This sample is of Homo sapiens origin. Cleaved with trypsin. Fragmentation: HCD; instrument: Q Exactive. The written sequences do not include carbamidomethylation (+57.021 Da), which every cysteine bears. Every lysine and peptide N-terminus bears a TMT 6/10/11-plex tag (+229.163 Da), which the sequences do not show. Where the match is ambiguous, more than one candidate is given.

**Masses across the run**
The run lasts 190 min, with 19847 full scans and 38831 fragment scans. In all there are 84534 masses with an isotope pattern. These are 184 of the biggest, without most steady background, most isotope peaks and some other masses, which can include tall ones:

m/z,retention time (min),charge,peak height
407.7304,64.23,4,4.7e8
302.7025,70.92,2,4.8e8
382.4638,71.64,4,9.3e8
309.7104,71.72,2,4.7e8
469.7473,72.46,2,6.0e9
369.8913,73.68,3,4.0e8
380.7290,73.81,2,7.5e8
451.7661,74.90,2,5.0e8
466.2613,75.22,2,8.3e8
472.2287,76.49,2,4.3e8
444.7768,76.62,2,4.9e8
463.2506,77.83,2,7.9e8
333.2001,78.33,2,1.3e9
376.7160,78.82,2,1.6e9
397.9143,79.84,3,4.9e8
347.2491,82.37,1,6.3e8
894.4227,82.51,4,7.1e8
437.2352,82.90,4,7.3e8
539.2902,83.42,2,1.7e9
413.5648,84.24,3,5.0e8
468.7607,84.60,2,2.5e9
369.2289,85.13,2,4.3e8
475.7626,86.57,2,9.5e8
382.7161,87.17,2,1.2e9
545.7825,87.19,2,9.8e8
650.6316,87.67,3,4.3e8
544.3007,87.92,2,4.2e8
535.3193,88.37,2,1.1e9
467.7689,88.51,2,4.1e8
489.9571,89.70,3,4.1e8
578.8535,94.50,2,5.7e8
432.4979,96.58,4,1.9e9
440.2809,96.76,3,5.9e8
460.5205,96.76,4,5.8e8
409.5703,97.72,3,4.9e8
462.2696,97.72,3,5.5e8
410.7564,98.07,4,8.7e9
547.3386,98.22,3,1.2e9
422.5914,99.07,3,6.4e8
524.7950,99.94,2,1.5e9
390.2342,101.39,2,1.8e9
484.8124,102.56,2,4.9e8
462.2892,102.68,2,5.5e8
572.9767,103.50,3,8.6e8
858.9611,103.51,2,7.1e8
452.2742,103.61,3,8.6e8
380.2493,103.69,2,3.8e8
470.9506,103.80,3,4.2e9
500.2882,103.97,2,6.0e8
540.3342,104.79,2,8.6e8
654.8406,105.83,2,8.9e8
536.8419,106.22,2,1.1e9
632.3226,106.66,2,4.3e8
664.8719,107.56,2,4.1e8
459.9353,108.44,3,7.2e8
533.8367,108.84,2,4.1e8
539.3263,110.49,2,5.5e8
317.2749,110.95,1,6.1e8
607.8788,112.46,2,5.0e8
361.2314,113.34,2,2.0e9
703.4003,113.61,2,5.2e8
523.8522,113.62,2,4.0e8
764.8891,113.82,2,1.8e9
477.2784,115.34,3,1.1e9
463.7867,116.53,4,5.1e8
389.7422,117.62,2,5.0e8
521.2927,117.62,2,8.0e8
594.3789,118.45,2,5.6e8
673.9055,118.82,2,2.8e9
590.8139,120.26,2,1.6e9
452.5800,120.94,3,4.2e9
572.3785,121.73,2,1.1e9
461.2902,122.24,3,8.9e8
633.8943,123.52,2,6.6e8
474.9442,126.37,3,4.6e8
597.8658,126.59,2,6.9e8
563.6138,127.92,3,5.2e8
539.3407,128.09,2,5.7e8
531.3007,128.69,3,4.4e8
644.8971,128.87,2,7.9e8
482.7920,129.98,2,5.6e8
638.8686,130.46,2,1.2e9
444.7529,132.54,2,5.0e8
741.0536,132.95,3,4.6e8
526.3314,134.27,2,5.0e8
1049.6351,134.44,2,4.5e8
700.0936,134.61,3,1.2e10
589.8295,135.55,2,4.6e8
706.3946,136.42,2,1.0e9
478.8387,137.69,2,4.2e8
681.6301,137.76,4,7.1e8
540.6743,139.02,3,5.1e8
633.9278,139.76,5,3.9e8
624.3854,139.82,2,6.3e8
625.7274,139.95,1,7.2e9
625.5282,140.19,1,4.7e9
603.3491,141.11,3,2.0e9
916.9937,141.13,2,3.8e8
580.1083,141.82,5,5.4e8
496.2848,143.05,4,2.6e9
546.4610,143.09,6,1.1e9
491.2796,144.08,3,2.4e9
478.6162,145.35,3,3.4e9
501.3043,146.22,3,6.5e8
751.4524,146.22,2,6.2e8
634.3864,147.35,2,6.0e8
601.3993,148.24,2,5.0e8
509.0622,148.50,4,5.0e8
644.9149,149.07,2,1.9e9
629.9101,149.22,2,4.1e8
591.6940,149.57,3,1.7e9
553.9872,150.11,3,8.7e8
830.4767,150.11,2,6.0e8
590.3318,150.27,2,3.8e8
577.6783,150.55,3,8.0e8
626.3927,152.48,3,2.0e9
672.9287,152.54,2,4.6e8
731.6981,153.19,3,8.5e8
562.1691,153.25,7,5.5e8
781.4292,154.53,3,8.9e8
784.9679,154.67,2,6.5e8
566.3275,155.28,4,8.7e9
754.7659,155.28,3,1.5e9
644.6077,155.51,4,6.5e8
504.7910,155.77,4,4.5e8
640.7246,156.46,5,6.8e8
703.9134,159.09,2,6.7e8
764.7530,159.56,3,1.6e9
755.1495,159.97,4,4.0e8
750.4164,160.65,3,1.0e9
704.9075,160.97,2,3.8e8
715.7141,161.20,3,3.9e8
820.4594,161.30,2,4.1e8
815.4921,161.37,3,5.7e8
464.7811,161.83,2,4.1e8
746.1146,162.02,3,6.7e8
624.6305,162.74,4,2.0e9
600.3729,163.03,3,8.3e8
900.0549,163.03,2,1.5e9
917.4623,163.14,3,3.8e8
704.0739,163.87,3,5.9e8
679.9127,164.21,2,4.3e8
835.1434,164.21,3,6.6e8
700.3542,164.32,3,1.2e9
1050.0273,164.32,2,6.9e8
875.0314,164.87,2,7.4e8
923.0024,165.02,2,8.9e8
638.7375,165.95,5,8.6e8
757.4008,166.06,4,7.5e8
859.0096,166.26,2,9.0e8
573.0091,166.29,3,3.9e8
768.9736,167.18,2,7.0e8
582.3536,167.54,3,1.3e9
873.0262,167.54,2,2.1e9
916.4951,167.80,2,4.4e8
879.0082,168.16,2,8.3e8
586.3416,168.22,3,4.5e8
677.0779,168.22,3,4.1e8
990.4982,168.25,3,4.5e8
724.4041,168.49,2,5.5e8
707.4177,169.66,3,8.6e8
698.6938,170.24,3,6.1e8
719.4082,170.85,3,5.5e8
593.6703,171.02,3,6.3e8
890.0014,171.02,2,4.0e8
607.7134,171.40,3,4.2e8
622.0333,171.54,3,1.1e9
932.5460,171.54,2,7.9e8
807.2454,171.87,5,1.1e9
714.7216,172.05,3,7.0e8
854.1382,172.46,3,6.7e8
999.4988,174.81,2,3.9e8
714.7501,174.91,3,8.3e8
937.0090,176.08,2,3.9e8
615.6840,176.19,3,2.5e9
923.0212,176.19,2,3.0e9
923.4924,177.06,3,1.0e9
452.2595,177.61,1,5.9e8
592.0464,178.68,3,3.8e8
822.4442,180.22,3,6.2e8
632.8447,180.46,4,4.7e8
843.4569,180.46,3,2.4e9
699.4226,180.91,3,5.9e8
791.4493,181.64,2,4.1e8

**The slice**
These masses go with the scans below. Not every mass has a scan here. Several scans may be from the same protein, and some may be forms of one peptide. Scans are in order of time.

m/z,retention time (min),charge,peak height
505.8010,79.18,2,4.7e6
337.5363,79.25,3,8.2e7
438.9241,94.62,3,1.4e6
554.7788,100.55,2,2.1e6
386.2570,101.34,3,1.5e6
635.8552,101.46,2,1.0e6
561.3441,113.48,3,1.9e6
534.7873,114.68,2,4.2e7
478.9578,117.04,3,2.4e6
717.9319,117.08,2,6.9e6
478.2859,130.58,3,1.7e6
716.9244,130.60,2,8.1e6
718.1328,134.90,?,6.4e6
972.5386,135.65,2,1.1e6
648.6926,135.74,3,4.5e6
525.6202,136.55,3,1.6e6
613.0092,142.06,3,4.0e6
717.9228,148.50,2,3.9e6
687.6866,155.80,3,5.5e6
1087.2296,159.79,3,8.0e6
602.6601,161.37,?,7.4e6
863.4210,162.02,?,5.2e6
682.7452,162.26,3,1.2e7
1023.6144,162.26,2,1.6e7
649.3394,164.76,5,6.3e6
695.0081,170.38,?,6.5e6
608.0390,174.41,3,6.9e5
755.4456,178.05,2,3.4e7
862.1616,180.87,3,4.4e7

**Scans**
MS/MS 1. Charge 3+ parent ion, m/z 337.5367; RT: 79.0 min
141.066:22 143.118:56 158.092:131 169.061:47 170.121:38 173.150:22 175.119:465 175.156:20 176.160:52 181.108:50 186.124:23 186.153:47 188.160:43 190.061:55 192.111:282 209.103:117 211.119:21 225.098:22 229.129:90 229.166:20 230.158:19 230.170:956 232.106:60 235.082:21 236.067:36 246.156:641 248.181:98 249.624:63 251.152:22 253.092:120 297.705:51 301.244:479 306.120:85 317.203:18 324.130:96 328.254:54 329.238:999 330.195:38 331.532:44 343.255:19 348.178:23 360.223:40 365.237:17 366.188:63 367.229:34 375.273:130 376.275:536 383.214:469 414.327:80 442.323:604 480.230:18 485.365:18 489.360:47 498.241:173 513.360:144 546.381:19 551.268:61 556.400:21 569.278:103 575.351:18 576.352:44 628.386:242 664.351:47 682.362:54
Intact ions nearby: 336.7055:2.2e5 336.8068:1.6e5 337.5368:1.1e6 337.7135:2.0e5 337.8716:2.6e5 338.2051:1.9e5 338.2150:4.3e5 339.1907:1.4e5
Interpretation: VLADHAR (confidence 0.99)
From: Alanine--tRNA ligase, cytoplasmic (AARS1, P49588)
Peaks accounted for: 329.238 is b1, 230.170 is tag ion, 246.156 is y2, 442.323 is b2, 301.244 is a1, 383.214 is y3, 175.119 is y1, 192.111 is y3++, 628.386 is b4, 498.241 is y4, 513.360 is b3, 158.092 is y1-NH3, 253.092 is int DH, 209.103 is int HA, 569.278 is y5, 324.130 is int ADH, 229.129 is y2-NH3, 414.327 is a2, 366.188 is y3-NH3, 249.624 is y4++, 551.268 is y5-H2O, 682.362 is y6, 181.108 is int HA-CO, 664.351 is y6-H2O, 331.532 is precursor-H2O+++, 225.098 is int DH-CO, 480.230 is y4-H2O, 485.365 is a3

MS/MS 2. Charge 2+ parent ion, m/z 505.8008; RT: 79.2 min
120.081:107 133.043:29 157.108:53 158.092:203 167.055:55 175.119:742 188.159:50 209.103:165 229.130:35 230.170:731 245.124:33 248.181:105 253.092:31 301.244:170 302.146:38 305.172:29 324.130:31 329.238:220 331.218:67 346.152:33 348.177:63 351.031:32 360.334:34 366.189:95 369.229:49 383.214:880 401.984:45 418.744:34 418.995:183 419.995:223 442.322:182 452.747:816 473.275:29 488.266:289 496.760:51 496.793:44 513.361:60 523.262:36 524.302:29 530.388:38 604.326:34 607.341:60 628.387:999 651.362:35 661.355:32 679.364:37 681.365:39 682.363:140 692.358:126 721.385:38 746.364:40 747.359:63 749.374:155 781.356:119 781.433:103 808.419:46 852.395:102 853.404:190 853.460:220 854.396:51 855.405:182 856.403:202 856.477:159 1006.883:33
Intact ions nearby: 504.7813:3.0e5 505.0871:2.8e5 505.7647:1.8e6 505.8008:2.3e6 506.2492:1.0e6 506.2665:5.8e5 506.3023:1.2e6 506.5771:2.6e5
Same neutral mass as scan 1, at another charge and at about the same time. Recurring here: scan 1's b1, b2, b3, b4, y1, y3 and y6.
Interpretation: VLADHAR (confidence 0.80)
From: Alanine--tRNA ligase, cytoplasmic (AARS1, P49588), if the peptide is right
Peaks accounted for: 628.387 is b4, 383.214 is y3, 175.119 is y1, 230.170 is tag ion, 329.238 is b1, 158.092 is y1-NH3, 442.322 is b2, 301.244 is a1, 209.103 is int HA, 682.363 is y6, 366.189 is y3-NH3, 513.361 is b3, 157.108 is y1-H2O, 496.793 is precursor-H2O++, 229.130 is y2-NH3, 418.744 is b6++, 253.092 is int DH, 324.130 is int ADH

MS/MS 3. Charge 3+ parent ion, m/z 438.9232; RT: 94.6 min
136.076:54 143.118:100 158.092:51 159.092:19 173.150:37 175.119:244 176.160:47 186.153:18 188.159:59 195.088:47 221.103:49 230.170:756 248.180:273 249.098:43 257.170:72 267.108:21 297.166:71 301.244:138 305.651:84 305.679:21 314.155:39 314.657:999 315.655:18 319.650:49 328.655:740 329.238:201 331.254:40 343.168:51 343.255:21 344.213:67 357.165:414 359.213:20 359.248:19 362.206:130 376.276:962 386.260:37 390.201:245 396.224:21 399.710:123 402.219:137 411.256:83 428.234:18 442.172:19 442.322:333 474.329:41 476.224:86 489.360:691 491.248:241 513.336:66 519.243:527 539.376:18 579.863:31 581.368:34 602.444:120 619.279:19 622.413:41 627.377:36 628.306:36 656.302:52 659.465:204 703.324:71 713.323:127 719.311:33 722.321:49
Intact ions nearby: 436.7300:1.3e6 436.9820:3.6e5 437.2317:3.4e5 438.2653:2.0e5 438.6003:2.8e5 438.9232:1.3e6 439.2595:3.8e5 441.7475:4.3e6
Interpretation: CEHGIIK (confidence 0.99)
From: Tumor necrosis factor receptor superfamily member 6 (FAS, P25445)
Peaks accounted for: 376.276 is y1, 230.170 is tag ion, 328.655 is b3++, 489.360 is y2, 519.243 is b2, 357.165 is b4++, 390.201 is b1, 491.248 is a2, 659.465 is y4, 362.206 is a1, 713.323 is b4, 602.444 is y3, 656.302 is b3, 319.650 is b3-H2O++, 195.088 is int HG, 249.098 is int EH-H2O, 628.306 is a3, 267.108 is int EH, 359.248 is y1-NH3

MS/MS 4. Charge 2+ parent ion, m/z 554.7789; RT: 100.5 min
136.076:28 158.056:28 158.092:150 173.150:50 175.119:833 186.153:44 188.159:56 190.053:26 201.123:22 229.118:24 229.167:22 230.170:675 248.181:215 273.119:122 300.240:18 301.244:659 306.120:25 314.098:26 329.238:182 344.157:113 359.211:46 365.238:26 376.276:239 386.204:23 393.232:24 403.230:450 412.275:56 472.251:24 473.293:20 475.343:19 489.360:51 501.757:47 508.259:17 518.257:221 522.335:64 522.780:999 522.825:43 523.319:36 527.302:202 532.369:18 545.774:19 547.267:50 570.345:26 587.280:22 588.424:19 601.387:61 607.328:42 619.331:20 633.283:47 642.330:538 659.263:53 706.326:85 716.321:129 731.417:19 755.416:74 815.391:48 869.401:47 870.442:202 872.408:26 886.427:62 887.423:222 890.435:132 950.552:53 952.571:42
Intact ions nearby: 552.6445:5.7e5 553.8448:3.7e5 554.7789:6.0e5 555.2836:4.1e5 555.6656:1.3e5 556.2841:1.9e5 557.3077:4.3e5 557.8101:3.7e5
Interpretation: VM[Oxidation]DDLDR (confidence 0.75)
From: Alanine--tRNA ligase, cytoplasmic (AARS1, P49588), if the peptide is right
Peaks accounted for: 522.780 is precursor-CH4SO++, 175.119 is y1, 230.170 is tag ion, 301.244 is a1, 642.330 is b4-CH4SO, 403.230 is y3, 518.257 is y4, 870.442 is b6-CH4SO, 527.302 is b3-CH4SO, 329.238 is b1, 158.092 is y1-NH3, 716.321 is y6-CH4SO, 273.119 is y2-NH3, 706.326 is b4, 755.416 is b5-CH4SO, 412.275 is b2-CH4SO, 633.283 is y5, 386.204 is y3-NH3, 545.774 is precursor-H2O++

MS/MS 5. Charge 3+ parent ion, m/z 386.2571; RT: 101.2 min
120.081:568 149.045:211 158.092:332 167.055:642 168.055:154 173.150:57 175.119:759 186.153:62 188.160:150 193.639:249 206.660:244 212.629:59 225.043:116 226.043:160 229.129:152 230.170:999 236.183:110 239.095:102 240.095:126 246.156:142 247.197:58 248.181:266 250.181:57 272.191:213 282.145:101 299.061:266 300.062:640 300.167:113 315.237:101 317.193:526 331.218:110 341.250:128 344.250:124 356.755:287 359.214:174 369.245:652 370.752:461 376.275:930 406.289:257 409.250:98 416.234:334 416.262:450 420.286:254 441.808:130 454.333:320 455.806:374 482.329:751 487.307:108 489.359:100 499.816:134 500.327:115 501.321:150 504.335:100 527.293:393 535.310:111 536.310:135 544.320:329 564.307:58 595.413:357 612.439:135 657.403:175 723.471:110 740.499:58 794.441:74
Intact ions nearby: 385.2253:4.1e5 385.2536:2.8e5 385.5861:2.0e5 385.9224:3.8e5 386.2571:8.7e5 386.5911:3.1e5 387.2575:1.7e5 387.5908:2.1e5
Interpretation: RLLQVAAR picked at isotope +1 (confidence 0.99)
From: GRIP and coiled-coil domain-containing protein 1 (GCC1, Q96CN9)
Peaks accounted for: 230.170 is tag ion, 175.119 is y1, 482.329 is b2-NH3, 317.193 is y3, 370.752 is b4++, 416.262 is y4, 527.293 is y5-NH3, 455.806 is b6++, 595.413 is b3-NH3, 158.092 is y1-NH3, 544.320 is y5, 420.286 is b5++, 193.639 is b1++, 657.403 is y6, 229.129 is y2-NH3, 246.156 is y2, 612.439 is b3, 300.167 is y3-NH3, 723.471 is b4-NH3, 740.499 is b4, 250.181 is b2++

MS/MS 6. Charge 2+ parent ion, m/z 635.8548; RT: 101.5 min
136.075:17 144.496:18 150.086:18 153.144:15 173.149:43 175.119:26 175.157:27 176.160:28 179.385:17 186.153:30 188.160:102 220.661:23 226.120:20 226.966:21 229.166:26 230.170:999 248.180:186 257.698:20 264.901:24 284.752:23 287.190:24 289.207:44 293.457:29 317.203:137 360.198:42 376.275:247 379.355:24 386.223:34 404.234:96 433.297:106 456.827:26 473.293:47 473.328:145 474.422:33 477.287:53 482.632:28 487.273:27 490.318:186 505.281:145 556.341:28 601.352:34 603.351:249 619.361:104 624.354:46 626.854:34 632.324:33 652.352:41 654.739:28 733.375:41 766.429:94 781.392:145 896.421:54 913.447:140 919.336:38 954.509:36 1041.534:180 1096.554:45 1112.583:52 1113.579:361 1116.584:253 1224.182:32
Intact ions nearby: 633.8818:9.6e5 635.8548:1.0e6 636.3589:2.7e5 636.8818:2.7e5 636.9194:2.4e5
Interpretation: SSTFENK (confidence 0.99)
From: Microtubule-associated serine/threonine-protein kinase 4 (MAST4, O15021)
Peaks accounted for: 230.170 is tag ion, 376.275 is y1, 490.318 is y2, 505.281 is b3, 781.392 is b5, 317.203 is b1, 619.361 is y3, 404.234 is b2, 766.429 is y4, 477.287 is a3, 473.293 is y2-NH3, 624.354 is a4, 289.207 is a1, 652.352 is b4, 954.509 is y6, 601.352 is y3-H2O, 626.854 is precursor-H2O++, 386.223 is b2-H2O, 487.273 is b3-H2O

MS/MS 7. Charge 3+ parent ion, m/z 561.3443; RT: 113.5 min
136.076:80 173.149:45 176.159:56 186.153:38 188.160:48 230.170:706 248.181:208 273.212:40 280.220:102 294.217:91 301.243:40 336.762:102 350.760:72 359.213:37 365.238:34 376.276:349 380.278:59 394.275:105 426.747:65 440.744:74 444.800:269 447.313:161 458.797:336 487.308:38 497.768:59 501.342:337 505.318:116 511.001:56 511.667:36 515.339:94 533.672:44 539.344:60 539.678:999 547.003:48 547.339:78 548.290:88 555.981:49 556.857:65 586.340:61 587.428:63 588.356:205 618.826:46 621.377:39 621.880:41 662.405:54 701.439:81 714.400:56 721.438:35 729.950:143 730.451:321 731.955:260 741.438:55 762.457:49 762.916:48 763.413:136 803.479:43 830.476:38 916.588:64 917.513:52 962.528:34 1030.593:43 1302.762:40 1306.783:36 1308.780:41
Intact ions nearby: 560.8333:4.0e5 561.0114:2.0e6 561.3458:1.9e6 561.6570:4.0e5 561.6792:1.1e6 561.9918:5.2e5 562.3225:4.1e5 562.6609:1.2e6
Interpretation: no peptide assigned

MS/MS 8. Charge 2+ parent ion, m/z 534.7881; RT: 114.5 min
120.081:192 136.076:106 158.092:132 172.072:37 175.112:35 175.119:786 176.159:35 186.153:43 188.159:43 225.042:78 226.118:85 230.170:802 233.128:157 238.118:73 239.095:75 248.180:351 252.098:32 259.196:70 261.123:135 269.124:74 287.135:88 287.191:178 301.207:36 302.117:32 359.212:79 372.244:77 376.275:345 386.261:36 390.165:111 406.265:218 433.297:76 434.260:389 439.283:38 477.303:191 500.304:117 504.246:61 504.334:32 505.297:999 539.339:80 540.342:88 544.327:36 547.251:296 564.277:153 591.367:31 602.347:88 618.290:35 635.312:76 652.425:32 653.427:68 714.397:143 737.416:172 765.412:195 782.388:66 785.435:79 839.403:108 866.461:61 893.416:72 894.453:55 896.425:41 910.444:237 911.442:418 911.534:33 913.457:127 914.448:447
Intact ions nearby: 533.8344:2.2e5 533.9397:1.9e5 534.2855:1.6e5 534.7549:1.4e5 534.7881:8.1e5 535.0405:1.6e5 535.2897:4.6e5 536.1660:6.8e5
Interpretation: GFAPYER (confidence 0.99)
From: Large ribosomal subunit protein eL36 (RPL36, Q9Y3U8)
Peaks accounted for: 505.297 is b3, 230.170 is tag ion, 175.119 is y1, 434.260 is b2, 547.251 is y4-NH3, 406.265 is a2, 765.412 is b5, 120.081 is imm. F, 477.303 is a3, 287.191 is b1, 737.416 is a5, 233.128 is int PY-CO, 564.277 is y4, 261.123 is int PY, 158.092 is y1-NH3, 390.165 is int PYE, 136.076 is imm. Y, 602.347 is b4, 287.135 is y2-NH3, 635.312 is y5, 259.196 is a1, 782.388 is y6, 866.461 is a6, 894.453 is b6, 618.290 is y5-NH3

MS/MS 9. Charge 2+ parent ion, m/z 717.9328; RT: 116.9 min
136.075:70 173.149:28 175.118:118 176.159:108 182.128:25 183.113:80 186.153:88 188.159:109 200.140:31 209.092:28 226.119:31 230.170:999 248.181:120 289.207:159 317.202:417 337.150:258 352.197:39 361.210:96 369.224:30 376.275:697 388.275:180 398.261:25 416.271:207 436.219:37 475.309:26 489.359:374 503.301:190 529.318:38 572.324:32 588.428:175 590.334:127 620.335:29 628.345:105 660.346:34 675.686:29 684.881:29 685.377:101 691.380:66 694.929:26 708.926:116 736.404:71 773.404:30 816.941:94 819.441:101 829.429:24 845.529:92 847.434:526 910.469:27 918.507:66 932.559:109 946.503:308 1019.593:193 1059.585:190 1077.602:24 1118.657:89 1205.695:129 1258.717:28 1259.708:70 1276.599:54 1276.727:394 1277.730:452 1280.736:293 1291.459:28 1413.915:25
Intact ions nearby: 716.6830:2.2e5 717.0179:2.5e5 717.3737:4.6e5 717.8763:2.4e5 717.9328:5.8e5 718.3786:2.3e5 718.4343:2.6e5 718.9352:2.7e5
Interpretation: SVSSEQVLK (confidence 0.99)
From: Carbonic anhydrase 2 (CA2, P00918)
Peaks accounted for: 230.170 is tag ion, 376.275 is y1, 847.434 is b6, 317.202 is b1, 489.359 is y2, 946.503 is b7, 416.271 is b2, 1019.593 is y7, 1059.585 is b8, 503.301 is b3, 388.275 is a2, 588.428 is y3, 289.207 is a1, 590.334 is b4, 708.926 is precursor-H2O++, 932.559 is y6, 819.441 is a6, 845.529 is y5, 1118.657 is y8, 918.507 is a7, 572.324 is b4-H2O, 475.309 is a3, 398.261 is b2-H2O, 829.429 is b6-H2O

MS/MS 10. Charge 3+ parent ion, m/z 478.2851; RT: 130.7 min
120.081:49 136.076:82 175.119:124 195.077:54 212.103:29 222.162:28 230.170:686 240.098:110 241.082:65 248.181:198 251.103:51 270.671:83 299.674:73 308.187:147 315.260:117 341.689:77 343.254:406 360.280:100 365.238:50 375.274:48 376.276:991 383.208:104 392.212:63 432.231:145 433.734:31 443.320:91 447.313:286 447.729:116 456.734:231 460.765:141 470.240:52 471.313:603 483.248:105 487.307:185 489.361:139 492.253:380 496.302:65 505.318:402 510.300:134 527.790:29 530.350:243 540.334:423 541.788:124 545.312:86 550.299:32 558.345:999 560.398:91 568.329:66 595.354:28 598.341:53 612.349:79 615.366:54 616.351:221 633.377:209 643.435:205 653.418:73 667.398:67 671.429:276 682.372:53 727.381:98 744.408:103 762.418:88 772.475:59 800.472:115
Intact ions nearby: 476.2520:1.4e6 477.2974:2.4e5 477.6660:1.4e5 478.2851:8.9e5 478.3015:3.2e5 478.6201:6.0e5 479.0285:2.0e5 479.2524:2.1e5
Interpretation: LQSLEQEK (confidence 0.99)
From: Neurabin-2 (PPP1R9B, Q96SB3)
Peaks accounted for: 558.345 is b3, 376.276 is y1, 230.170 is tag ion, 471.313 is b2, 540.334 is b3-H2O, 343.254 is b1, 505.318 is y2, 671.429 is b4, 530.350 is a3, 616.351 is y3-NH3, 633.377 is y3, 643.435 is a4, 487.307 is y2-H2O, 308.187 is y3-H2O++, 315.260 is a1, 800.472 is b5, 744.408 is y4-H2O, 443.320 is a2, 762.418 is y4, 653.418 is b4-H2O, 772.475 is a5, 615.366 is y3-H2O

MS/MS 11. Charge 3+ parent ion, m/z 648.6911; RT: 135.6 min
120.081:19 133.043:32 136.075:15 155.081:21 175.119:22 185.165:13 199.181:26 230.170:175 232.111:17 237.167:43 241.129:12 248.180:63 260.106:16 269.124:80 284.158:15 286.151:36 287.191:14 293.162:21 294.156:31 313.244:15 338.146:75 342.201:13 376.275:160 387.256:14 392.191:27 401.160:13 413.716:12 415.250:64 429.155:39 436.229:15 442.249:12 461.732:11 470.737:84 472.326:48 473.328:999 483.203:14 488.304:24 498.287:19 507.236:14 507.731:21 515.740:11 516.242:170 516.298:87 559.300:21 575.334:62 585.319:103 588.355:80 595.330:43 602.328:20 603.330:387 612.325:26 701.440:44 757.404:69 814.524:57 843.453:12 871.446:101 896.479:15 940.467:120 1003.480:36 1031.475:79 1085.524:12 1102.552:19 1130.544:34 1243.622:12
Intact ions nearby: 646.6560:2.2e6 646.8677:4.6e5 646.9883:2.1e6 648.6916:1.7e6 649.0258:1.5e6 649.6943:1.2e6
Interpretation: GQTSPGNCVLLDPK (confidence 0.99)
From: Lymphocyte antigen 75 (LY75, O60449)
Peaks accounted for: 473.328 is y2, 603.330 is b4, 230.170 is tag ion, 376.275 is y1, 585.319 is b4-H2O, 871.446 is b7, 516.298 is b3, 269.124 is int PGN, 588.355 is y3, 1031.475 is b8, 757.404 is b6, 415.250 is b2, 575.334 is a4, 814.524 is y5, 701.440 is y4, 237.167 is y2++, 429.155 is int PGNC, 1003.480 is a8, 1130.544 is b9, 133.043 is imm. C(cam), 488.304 is a3, 155.081 is int PG, 1102.552 is a9, 498.287 is b3-H2O, 232.111 is int CV-CO, 260.106 is int CV, 287.191 is b1, 387.256 is a2, 342.201 is int LLD, 843.453 is a7, 1243.622 is b10

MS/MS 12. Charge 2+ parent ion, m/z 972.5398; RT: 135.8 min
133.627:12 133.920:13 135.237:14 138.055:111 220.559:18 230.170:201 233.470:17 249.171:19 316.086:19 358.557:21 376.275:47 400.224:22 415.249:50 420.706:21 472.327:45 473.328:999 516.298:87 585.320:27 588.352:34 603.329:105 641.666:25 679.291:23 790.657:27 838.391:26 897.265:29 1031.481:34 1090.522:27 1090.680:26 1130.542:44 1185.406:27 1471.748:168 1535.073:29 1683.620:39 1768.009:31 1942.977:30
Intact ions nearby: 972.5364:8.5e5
The same neutral mass as scan 11, at another charge and at about the same time. Shared peaks include scan 11's b2, b3, b4, b8, b9, y1, y2 and y3.
Interpretation: GQTSPGNCVLLDPK (confidence 0.90)
From: Lymphocyte antigen 75 (LY75, O60449)
Peaks accounted for: 473.328 is y2, 230.170 is tag ion, 1471.748 is b12, 603.329 is b4, 516.298 is b3, 415.249 is b2, 376.275 is y1, 1130.542 is b9, 1031.481 is b8, 588.352 is y3, 585.320 is b4-H2O

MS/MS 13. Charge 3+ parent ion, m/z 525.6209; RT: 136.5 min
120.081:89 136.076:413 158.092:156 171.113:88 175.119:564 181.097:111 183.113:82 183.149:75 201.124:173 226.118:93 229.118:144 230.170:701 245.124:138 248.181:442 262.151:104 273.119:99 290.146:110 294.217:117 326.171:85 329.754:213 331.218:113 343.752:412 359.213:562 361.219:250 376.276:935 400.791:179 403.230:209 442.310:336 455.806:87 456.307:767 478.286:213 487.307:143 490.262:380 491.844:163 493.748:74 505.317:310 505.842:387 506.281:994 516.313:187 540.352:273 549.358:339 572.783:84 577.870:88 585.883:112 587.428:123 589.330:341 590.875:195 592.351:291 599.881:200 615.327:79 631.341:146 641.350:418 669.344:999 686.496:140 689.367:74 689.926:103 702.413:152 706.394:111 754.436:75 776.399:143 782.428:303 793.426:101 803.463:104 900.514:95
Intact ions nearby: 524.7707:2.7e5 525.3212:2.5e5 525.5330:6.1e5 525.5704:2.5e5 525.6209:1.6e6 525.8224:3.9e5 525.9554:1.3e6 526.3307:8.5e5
Interpretation: EFYLSNSEK (confidence 0.99)
From: Palmitoyltransferase ZDHHC20 (ZDHHC20, Q5W0Z9)
Peaks accounted for: 669.344 is b3, 506.281 is b2, 376.276 is y1, 230.170 is tag ion, 359.213 is b1, 641.350 is a3, 136.076 is imm. Y, 505.317 is y2, 782.428 is b4, 592.351 is y3, 478.286 is a2, 487.307 is y2-H2O, 776.399 is y5-NH3, 331.218 is a1, 706.394 is y4, 793.426 is y5, 120.081 is imm. F, 754.436 is a4, 689.367 is y4-NH3
Likely interfering peptide: KVPQVSTPTLVEVSR (4+, m/z 525.32): 175.119 is y1, 262.151 is y2, 361.219 is y3, 490.262 is y4, 589.330 is y5, 686.496 is b2, 702.413 is y6, 803.463 is y7, 900.514 is y8

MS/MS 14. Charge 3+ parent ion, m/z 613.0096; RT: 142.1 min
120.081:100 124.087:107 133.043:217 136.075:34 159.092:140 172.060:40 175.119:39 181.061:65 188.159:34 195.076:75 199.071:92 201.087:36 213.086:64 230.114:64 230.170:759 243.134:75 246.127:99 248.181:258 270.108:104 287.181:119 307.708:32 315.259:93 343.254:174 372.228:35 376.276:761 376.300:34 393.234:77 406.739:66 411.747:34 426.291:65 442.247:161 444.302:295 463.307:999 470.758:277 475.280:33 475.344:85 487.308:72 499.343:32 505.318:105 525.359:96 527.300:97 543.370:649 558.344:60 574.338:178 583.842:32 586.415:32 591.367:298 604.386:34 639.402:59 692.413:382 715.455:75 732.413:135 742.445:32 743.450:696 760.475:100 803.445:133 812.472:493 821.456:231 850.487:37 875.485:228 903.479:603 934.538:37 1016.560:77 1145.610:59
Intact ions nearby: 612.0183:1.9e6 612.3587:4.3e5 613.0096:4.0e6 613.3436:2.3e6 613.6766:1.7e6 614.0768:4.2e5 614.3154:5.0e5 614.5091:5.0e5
Interpretation: ITVAECIETQSK (confidence 0.99)
From: MYND-type zinc finger-containing chromatin reader ZMYND8 (ZMYND8, Q9ULU4)
Peaks accounted for: 463.307 is y2, 376.276 is y1, 230.170 is tag ion, 743.450 is b5, 543.370 is b3, 903.479 is b6, 692.413 is y4, 591.367 is y3, 444.302 is b2, 821.456 is y5, 875.485 is a6, 133.043 is imm. C(cam), 574.338 is y3-NH3, 343.254 is b1, 803.445 is y5-H2O, 287.181 is y3-H2O++, 525.359 is b3-H2O, 315.259 is a1, 1016.560 is b7, 243.134 is int IE, 715.455 is a5, 426.291 is b2-H2O, 230.114 is int TQ, 1145.610 is b8, 934.538 is y6, 201.087 is int AE

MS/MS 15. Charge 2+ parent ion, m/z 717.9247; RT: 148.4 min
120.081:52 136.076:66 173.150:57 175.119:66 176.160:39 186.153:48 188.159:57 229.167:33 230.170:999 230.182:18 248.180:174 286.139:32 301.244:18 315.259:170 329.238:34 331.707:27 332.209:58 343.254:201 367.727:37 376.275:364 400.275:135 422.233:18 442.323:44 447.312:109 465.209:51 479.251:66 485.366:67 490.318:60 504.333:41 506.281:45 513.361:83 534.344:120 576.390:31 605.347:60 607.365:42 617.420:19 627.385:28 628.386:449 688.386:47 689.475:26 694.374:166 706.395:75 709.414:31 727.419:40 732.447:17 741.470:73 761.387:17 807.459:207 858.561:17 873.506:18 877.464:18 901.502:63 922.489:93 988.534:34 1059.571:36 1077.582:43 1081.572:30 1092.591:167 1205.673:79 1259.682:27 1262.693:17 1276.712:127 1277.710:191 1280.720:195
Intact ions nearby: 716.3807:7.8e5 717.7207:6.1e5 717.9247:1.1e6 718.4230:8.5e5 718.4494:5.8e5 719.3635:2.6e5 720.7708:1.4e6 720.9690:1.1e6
Interpretation: LGLDICSAK (confidence 0.99)
From: Trans-3-hydroxy-L-proline dehydratase (L3HYPDH, Q96EM0)
Peaks accounted for: 230.170 is tag ion, 628.386 is b4, 376.275 is y1, 807.459 is y5, 343.254 is b1, 315.259 is a1, 1092.591 is y8, 694.374 is y4, 400.275 is b2, 534.344 is y3, 447.312 is y2, 922.489 is y6, 513.361 is b3, 741.470 is b5, 485.366 is a3, 901.502 is b6, 1059.571 is b8, 988.534 is b7, 286.139 is int GLD, 709.414 is precursor-NH3++, 873.506 is a6

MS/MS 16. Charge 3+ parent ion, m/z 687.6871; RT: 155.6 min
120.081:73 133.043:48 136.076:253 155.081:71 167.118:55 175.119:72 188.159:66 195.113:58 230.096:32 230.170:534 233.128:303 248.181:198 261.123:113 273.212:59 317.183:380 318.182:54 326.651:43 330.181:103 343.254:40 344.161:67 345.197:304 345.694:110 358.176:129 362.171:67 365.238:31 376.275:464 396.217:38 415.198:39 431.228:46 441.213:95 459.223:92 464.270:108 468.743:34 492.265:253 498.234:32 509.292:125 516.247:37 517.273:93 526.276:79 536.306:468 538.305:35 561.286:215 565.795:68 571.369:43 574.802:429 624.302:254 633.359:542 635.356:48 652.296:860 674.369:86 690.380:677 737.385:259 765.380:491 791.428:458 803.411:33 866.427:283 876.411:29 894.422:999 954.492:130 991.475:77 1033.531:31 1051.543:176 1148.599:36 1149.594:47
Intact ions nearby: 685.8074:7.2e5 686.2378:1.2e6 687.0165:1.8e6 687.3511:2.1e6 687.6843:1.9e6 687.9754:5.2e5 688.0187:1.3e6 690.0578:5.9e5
Interpretation: unknown

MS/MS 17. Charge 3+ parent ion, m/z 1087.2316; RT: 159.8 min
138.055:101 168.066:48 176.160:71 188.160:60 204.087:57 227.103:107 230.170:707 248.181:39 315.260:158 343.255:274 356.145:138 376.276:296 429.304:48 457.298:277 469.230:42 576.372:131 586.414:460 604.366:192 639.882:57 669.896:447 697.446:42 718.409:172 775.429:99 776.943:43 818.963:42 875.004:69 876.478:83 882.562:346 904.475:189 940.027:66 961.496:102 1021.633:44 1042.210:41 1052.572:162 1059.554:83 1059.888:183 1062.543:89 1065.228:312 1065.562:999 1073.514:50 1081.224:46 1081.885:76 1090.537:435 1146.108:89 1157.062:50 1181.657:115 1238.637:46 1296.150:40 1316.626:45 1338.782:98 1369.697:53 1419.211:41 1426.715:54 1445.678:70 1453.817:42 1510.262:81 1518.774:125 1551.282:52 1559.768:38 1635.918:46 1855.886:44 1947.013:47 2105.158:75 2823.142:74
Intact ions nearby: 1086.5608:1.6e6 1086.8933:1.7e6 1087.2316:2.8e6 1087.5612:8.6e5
Interpretation: LNFNGEGEPEELM[Oxidation]VDNWRPAQPLK picked at isotope +2 (confidence 0.99)
From: Carbonic anhydrase 2 (CA2, P00918)
Peaks accounted for: 1065.562 is precursor-CH4SO+++ isotope, 230.170 is tag ion, 586.414 is y3, 669.896 is y9++, 1090.537 is b8, 882.562 is y6, 1065.228 is precursor-CH4SO+++, 376.276 is y1, 457.298 is b2, 343.255 is b1, 604.366 is b3, 904.475 is b6, 718.409 is b4, 315.260 is a1, 356.145 is int EPE, 576.372 is a3, 227.103 is int EP, 961.496 is b7, 775.429 is b5, 1338.782 is y9, 1062.543 is a8, 876.478 is a6, 1445.678 is b11, 1073.514 is b8-NH3, 429.304 is a2, 1635.918 is y12-CH4SO, 1316.626 is b10, 1021.633 is y7-NH3, 1855.886 is b15-CH4SO, 776.943 is y11++, 697.446 is y4-NH3, 1453.817 is y10, 469.230 is int PEEL

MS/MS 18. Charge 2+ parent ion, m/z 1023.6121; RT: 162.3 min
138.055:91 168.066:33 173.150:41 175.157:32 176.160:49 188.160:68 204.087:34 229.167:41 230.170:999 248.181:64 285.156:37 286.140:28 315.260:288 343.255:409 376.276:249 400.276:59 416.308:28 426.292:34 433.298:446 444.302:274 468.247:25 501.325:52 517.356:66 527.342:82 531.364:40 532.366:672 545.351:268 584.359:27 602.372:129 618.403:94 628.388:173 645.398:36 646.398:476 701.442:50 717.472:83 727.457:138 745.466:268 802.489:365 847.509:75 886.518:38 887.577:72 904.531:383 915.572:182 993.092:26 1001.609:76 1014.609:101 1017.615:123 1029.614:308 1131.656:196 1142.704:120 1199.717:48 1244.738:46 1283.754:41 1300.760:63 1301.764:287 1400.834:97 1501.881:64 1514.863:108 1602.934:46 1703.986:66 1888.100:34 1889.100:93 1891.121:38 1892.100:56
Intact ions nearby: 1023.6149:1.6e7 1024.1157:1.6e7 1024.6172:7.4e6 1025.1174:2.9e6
Interpretation: ITTTVGLNIGTVDVGK (confidence 0.99)
From: ADP-ribosylation factor-related protein 1 (ARFRP1, Q13795)
Peaks accounted for: 230.170 is tag ion, 532.366 is y3, 646.398 is b4, 433.298 is y2, 343.255 is b1, 904.531 is y7, 802.489 is b6, 1029.614 is b8, 315.260 is a1, 1301.764 is y11, 444.302 is b2, 545.351 is b3, 745.466 is b5, 376.276 is y1, 1131.656 is y9, 915.572 is b7, 628.388 is b4-H2O, 727.457 is b5-H2O, 1017.615 is y8, 1142.704 is b9, 1514.863 is b13, 1014.609 is precursor-H2O++, 1400.834 is y12, 618.403 is a4, 717.472 is a5, 527.342 is b3-H2O, 847.509 is y6, 887.577 is a7, 1703.986 is y15, 517.356 is a3, 1501.881 is y13, 1300.760 is b11, 1199.717 is b10, 1244.738 is y10, 1602.934 is y14, 1283.754 is b11-NH3, 886.518 is y7-H2O, 285.156 is int GLN, 426.292 is b2-H2O, 416.308 is a2

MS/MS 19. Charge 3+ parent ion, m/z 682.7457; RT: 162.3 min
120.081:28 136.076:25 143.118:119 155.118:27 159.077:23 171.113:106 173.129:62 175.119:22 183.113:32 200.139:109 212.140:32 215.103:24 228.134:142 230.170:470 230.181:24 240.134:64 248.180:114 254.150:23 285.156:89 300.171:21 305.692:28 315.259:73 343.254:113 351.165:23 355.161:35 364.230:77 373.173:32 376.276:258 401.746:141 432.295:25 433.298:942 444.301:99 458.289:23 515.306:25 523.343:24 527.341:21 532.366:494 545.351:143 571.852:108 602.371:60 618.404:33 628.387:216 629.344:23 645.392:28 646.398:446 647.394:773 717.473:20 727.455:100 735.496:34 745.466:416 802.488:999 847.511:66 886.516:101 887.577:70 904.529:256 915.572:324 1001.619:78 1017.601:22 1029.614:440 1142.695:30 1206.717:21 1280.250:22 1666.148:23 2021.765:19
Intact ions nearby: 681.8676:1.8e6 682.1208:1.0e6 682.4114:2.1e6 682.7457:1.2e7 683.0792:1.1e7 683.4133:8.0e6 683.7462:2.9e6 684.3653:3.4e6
Same neutral mass as scan 18, at another charge and at about the same time. The peaks in common include that scan's b7, b8, b9, y1, y2, y3, y6 and y7.
Interpretation: ITTTVGLNIGTVDVGK (confidence 0.99)
From: ADP-ribosylation factor-related protein 1 (ARFRP1, Q13795)
Peaks accounted for: 802.488 is b6, 433.298 is y2, 647.394 is y4, 532.366 is y3, 230.170 is tag ion, 646.398 is b4, 1029.614 is b8, 745.466 is b5, 915.572 is b7, 376.276 is y1, 904.529 is y7, 628.387 is b4-H2O, 545.351 is b3, 228.134 is int LN, 143.118 is int GL-CO, 343.254 is b1, 200.139 is int LN-CO, 171.113 is int GL, 886.516 is y7-H2O, 727.455 is b5-H2O, 444.301 is b2, 285.156 is int GLN, 1001.619 is a8, 315.259 is a1, 887.577 is a7, 847.511 is y6, 618.404 is a4, 373.173 is int GTVD, 1142.695 is b9, 215.103 is int VD, 159.077 is int GT, 527.341 is b3-H2O, 717.473 is a5

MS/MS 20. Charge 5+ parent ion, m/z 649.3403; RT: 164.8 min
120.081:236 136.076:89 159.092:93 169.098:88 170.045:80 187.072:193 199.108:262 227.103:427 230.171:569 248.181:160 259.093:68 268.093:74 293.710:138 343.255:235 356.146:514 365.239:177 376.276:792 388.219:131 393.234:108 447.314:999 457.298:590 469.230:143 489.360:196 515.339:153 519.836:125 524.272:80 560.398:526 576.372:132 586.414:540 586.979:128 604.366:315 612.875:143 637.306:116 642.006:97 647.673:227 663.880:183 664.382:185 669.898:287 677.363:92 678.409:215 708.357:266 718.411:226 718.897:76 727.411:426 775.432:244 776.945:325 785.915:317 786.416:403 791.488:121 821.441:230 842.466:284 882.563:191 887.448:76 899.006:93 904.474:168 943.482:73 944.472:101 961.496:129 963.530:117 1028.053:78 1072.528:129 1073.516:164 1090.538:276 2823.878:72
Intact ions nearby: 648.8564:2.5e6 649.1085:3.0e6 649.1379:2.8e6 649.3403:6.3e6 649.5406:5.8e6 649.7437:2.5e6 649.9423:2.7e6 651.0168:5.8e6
Interpretation: LNFNGEGEPEELMVDNWRPAQPLK picked at isotope +1 (confidence 0.99)
From: Carbonic anhydrase 2 (CA2, P00918)
Peaks accounted for: 376.276 is y1, 457.298 is b2, 230.171 is tag ion, 586.414 is y3, 356.146 is int EPE, 227.103 is int EP, 727.411 is y10++, 776.945 is y11++, 604.366 is b3, 669.898 is y9++, 842.466 is y12++, 1090.538 is b8, 199.108 is int EP-CO, 775.432 is b5, 120.081 is imm. F, 343.255 is b1, 718.411 is b4, 489.360 is y2, 187.072 is int GE, 882.563 is y6, 904.474 is b6, 1073.516 is b8-NH3, 469.230 is int PEEL, 612.875 is y8++, 293.710 is y3++, 576.372 is a3, 961.496 is b7, 1072.528 is b8-H2O, 519.836 is y7++, 963.530 is y14++, 944.472 is b7-NH3, 899.006 is y13++, 159.092 is imm. W, 169.098 is int PA, 1028.053 is y15++, 718.897 is y10-NH3++, 887.448 is b6-NH3, 943.482 is b7-H2O, 259.093 is int EE

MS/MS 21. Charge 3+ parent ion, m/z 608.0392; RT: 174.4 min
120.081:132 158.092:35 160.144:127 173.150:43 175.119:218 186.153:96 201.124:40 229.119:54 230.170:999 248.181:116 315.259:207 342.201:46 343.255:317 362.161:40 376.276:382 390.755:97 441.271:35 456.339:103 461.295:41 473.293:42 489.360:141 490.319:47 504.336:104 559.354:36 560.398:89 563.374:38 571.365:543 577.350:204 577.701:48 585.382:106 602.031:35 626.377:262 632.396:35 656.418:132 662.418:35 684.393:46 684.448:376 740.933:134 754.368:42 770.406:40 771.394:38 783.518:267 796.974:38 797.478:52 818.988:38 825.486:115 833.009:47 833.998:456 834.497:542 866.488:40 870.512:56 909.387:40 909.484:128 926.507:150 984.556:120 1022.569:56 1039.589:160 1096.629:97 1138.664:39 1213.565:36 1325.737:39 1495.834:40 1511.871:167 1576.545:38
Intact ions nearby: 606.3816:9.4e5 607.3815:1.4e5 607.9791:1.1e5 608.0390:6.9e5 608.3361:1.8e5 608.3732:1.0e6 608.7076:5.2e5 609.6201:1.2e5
Interpretation: ILDLVISCFKR (confidence 0.99)
From: Histidine--tRNA ligase, mitochondrial (HARS2, P49590)
Peaks accounted for: 230.170 is tag ion, 571.365 is b3, 684.448 is b4, 343.255 is b1, 783.518 is b5, 626.377 is y8++, 175.119 is y1, 315.259 is a1, 1039.589 is y6, 926.507 is y5, 120.081 is imm. F, 909.484 is y5-NH3, 456.339 is b2, 1022.569 is y6-NH3, 342.201 is int LDL, 1138.664 is y7, 662.418 is y3-NH3, 602.031 is precursor-H2O+++, 158.092 is y1-NH3, 441.271 is int LDLV

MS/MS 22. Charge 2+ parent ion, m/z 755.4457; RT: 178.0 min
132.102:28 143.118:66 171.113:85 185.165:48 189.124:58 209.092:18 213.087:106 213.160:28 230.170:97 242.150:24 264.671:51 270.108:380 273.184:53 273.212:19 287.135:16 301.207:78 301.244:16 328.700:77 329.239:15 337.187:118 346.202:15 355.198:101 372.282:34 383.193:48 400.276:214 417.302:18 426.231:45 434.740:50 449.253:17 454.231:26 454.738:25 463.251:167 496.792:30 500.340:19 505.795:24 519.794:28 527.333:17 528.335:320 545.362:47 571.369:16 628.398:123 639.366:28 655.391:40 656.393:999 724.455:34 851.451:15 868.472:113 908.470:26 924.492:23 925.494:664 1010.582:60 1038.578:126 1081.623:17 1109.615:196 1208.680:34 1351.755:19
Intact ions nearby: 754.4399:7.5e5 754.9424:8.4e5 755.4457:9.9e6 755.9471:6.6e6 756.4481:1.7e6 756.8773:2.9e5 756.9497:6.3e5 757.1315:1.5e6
Interpretation: AVQQPDGLAVLGI (confidence 0.99)
From: Carbonic anhydrase 2 (CA2, P00918)
Peaks accounted for: 656.393 is b4, 925.494 is b7, 270.108 is int PDG, 528.335 is b3, 400.276 is b2, 1109.615 is b9, 1038.578 is b8, 628.398 is a4, 868.472 is b6, 213.087 is int PD, 230.170 is tag ion, 171.113 is y2-H2O, 301.207 is b1, 1010.582 is a8, 189.124 is y2, 185.165 is int VL-CO, 383.193 is int PDGL, 372.282 is a2, 1208.680 is b10, 213.160 is int VL, 639.366 is b4-NH3, 132.102 is y1, 454.231 is int PDGLA, 908.470 is b7-NH3, 242.150 is int GLA, 500.340 is a3, 273.212 is a1, 1081.623 is a9, 851.451 is b6-NH3

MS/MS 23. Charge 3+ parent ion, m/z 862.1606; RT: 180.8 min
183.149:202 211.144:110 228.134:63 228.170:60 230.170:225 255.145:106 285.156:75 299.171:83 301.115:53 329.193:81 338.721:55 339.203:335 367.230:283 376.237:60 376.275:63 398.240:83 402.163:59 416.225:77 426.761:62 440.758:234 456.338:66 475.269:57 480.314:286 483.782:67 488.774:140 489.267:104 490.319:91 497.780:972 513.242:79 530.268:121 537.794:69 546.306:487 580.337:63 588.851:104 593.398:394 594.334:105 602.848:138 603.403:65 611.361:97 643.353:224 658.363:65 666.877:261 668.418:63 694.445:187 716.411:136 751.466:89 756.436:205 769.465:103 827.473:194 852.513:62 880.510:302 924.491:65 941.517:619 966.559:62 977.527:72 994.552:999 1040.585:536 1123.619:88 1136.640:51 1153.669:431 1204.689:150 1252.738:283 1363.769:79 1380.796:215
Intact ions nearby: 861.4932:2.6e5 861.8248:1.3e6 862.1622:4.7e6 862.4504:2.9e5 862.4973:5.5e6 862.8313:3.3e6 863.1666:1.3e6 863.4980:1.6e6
Interpretation: HLLTGENPLQVLVNAIINSGPR (confidence 0.99)
From: Small ribosomal subunit protein uS7 (RPS5, P46782)
Peaks accounted for: 994.552 is b7, 497.780 is b7++, 941.517 is y9, 1040.585 is y10, 546.306 is b8++, 1153.669 is y11, 593.398 is b3, 339.203 is int PLQ, 880.510 is b6, 480.314 is b2, 1252.738 is y12, 367.230 is b1, 666.877 is b10++, 440.758 is b6++, 230.170 is tag ion, 643.353 is y6, 1380.796 is y13, 756.436 is y7, 183.149 is int PL-CO, 827.473 is y8, 694.445 is b4, 1204.689 is b9, 488.774 is b7-H2O++, 602.848 is b9++, 716.411 is b11++, 530.268 is y5, 211.144 is int PL, 255.145 is y2-NH3, 594.334 is b9-NH3++, 489.267 is b7-NH3++, 751.466 is b5, 299.171 is int NAI, 398.240 is int LVNA, 329.193 is y3, 513.242 is y5-NH3, 1363.769 is y13-NH3, 416.225 is y4, 285.156 is int VNA, 977.527 is b7-NH3, 537.794 is b8-NH3++, 924.491 is y9-NH3, 658.363 is b10-NH3++, 228.134 is int QV, 852.513 is a6, 966.559 is a7, 376.237 is b5++, 402.163 is int TGEN, 338.721 is b4-H2O++, 301.115 is int GEN, 1136.640 is y11-NH3

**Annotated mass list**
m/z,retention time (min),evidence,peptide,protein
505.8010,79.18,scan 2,VLADHAR (uncertain),"AARS1, if the peptide is right"
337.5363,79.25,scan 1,VLADHAR,AARS1
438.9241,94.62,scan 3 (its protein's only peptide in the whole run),CEHGIIK,FAS (rests on one peptide)
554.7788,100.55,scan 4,VM[Oxidation]DDLDR (uncertain),"AARS1, if the peptide is right"
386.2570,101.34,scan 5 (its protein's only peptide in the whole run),RLLQVAAR picked at isotope +1,GCC1 (rests on one peptide)
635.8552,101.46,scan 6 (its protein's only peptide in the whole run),SSTFENK,MAST4 (rests on one peptide)
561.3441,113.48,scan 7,unlabelled,-
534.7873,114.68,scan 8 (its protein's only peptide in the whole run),GFAPYER,RPL36 (rests on one peptide)
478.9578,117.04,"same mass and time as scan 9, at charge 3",SVSSEQVLK,CA2
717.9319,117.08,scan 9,SVSSEQVLK,CA2
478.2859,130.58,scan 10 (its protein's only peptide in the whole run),LQSLEQEK,PPP1R9B (rests on one peptide)
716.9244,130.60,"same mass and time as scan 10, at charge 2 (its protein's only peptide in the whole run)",LQSLEQEK,PPP1R9B (rests on one peptide)
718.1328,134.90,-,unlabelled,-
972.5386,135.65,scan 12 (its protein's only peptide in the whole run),GQTSPGNCVLLDPK,LY75 (rests on one peptide)
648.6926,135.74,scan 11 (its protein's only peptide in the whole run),GQTSPGNCVLLDPK,LY75 (rests on one peptide)
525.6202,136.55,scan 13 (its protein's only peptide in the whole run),EFYLSNSEK,ZDHHC20 (rests on one peptide)
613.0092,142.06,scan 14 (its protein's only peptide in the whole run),ITVAECIETQSK,ZMYND8 (rests on one peptide)
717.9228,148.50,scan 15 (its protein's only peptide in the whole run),LGLDICSAK,L3HYPDH (rests on one peptide)
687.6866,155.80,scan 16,unlabelled,-
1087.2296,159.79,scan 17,LNFNGEGEPEELM[Oxidation]VDNWRPAQPLK picked at isotope +2,CA2
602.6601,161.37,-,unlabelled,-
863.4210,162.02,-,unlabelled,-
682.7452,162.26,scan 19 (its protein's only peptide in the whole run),ITTTVGLNIGTVDVGK,ARFRP1 (rests on one peptide)
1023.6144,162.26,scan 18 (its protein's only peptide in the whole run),ITTTVGLNIGTVDVGK,ARFRP1 (rests on one peptide)
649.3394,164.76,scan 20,LNFNGEGEPEELMVDNWRPAQPLK picked at isotope +1,CA2
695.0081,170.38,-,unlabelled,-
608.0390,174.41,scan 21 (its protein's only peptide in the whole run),ILDLVISCFKR,HARS2 (rests on one peptide)
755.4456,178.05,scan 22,AVQQPDGLAVLGI,CA2
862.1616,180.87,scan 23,HLLTGENPLQVLVNAIINSGPR,RPS5

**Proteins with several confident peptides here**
- Scans 9, 17, 20 and 22: 3 peptides of Carbonic anhydrase 2 (CA2, P00918). These scans cover residues 133-145, 216-224 and 228-251 of its 260 residues.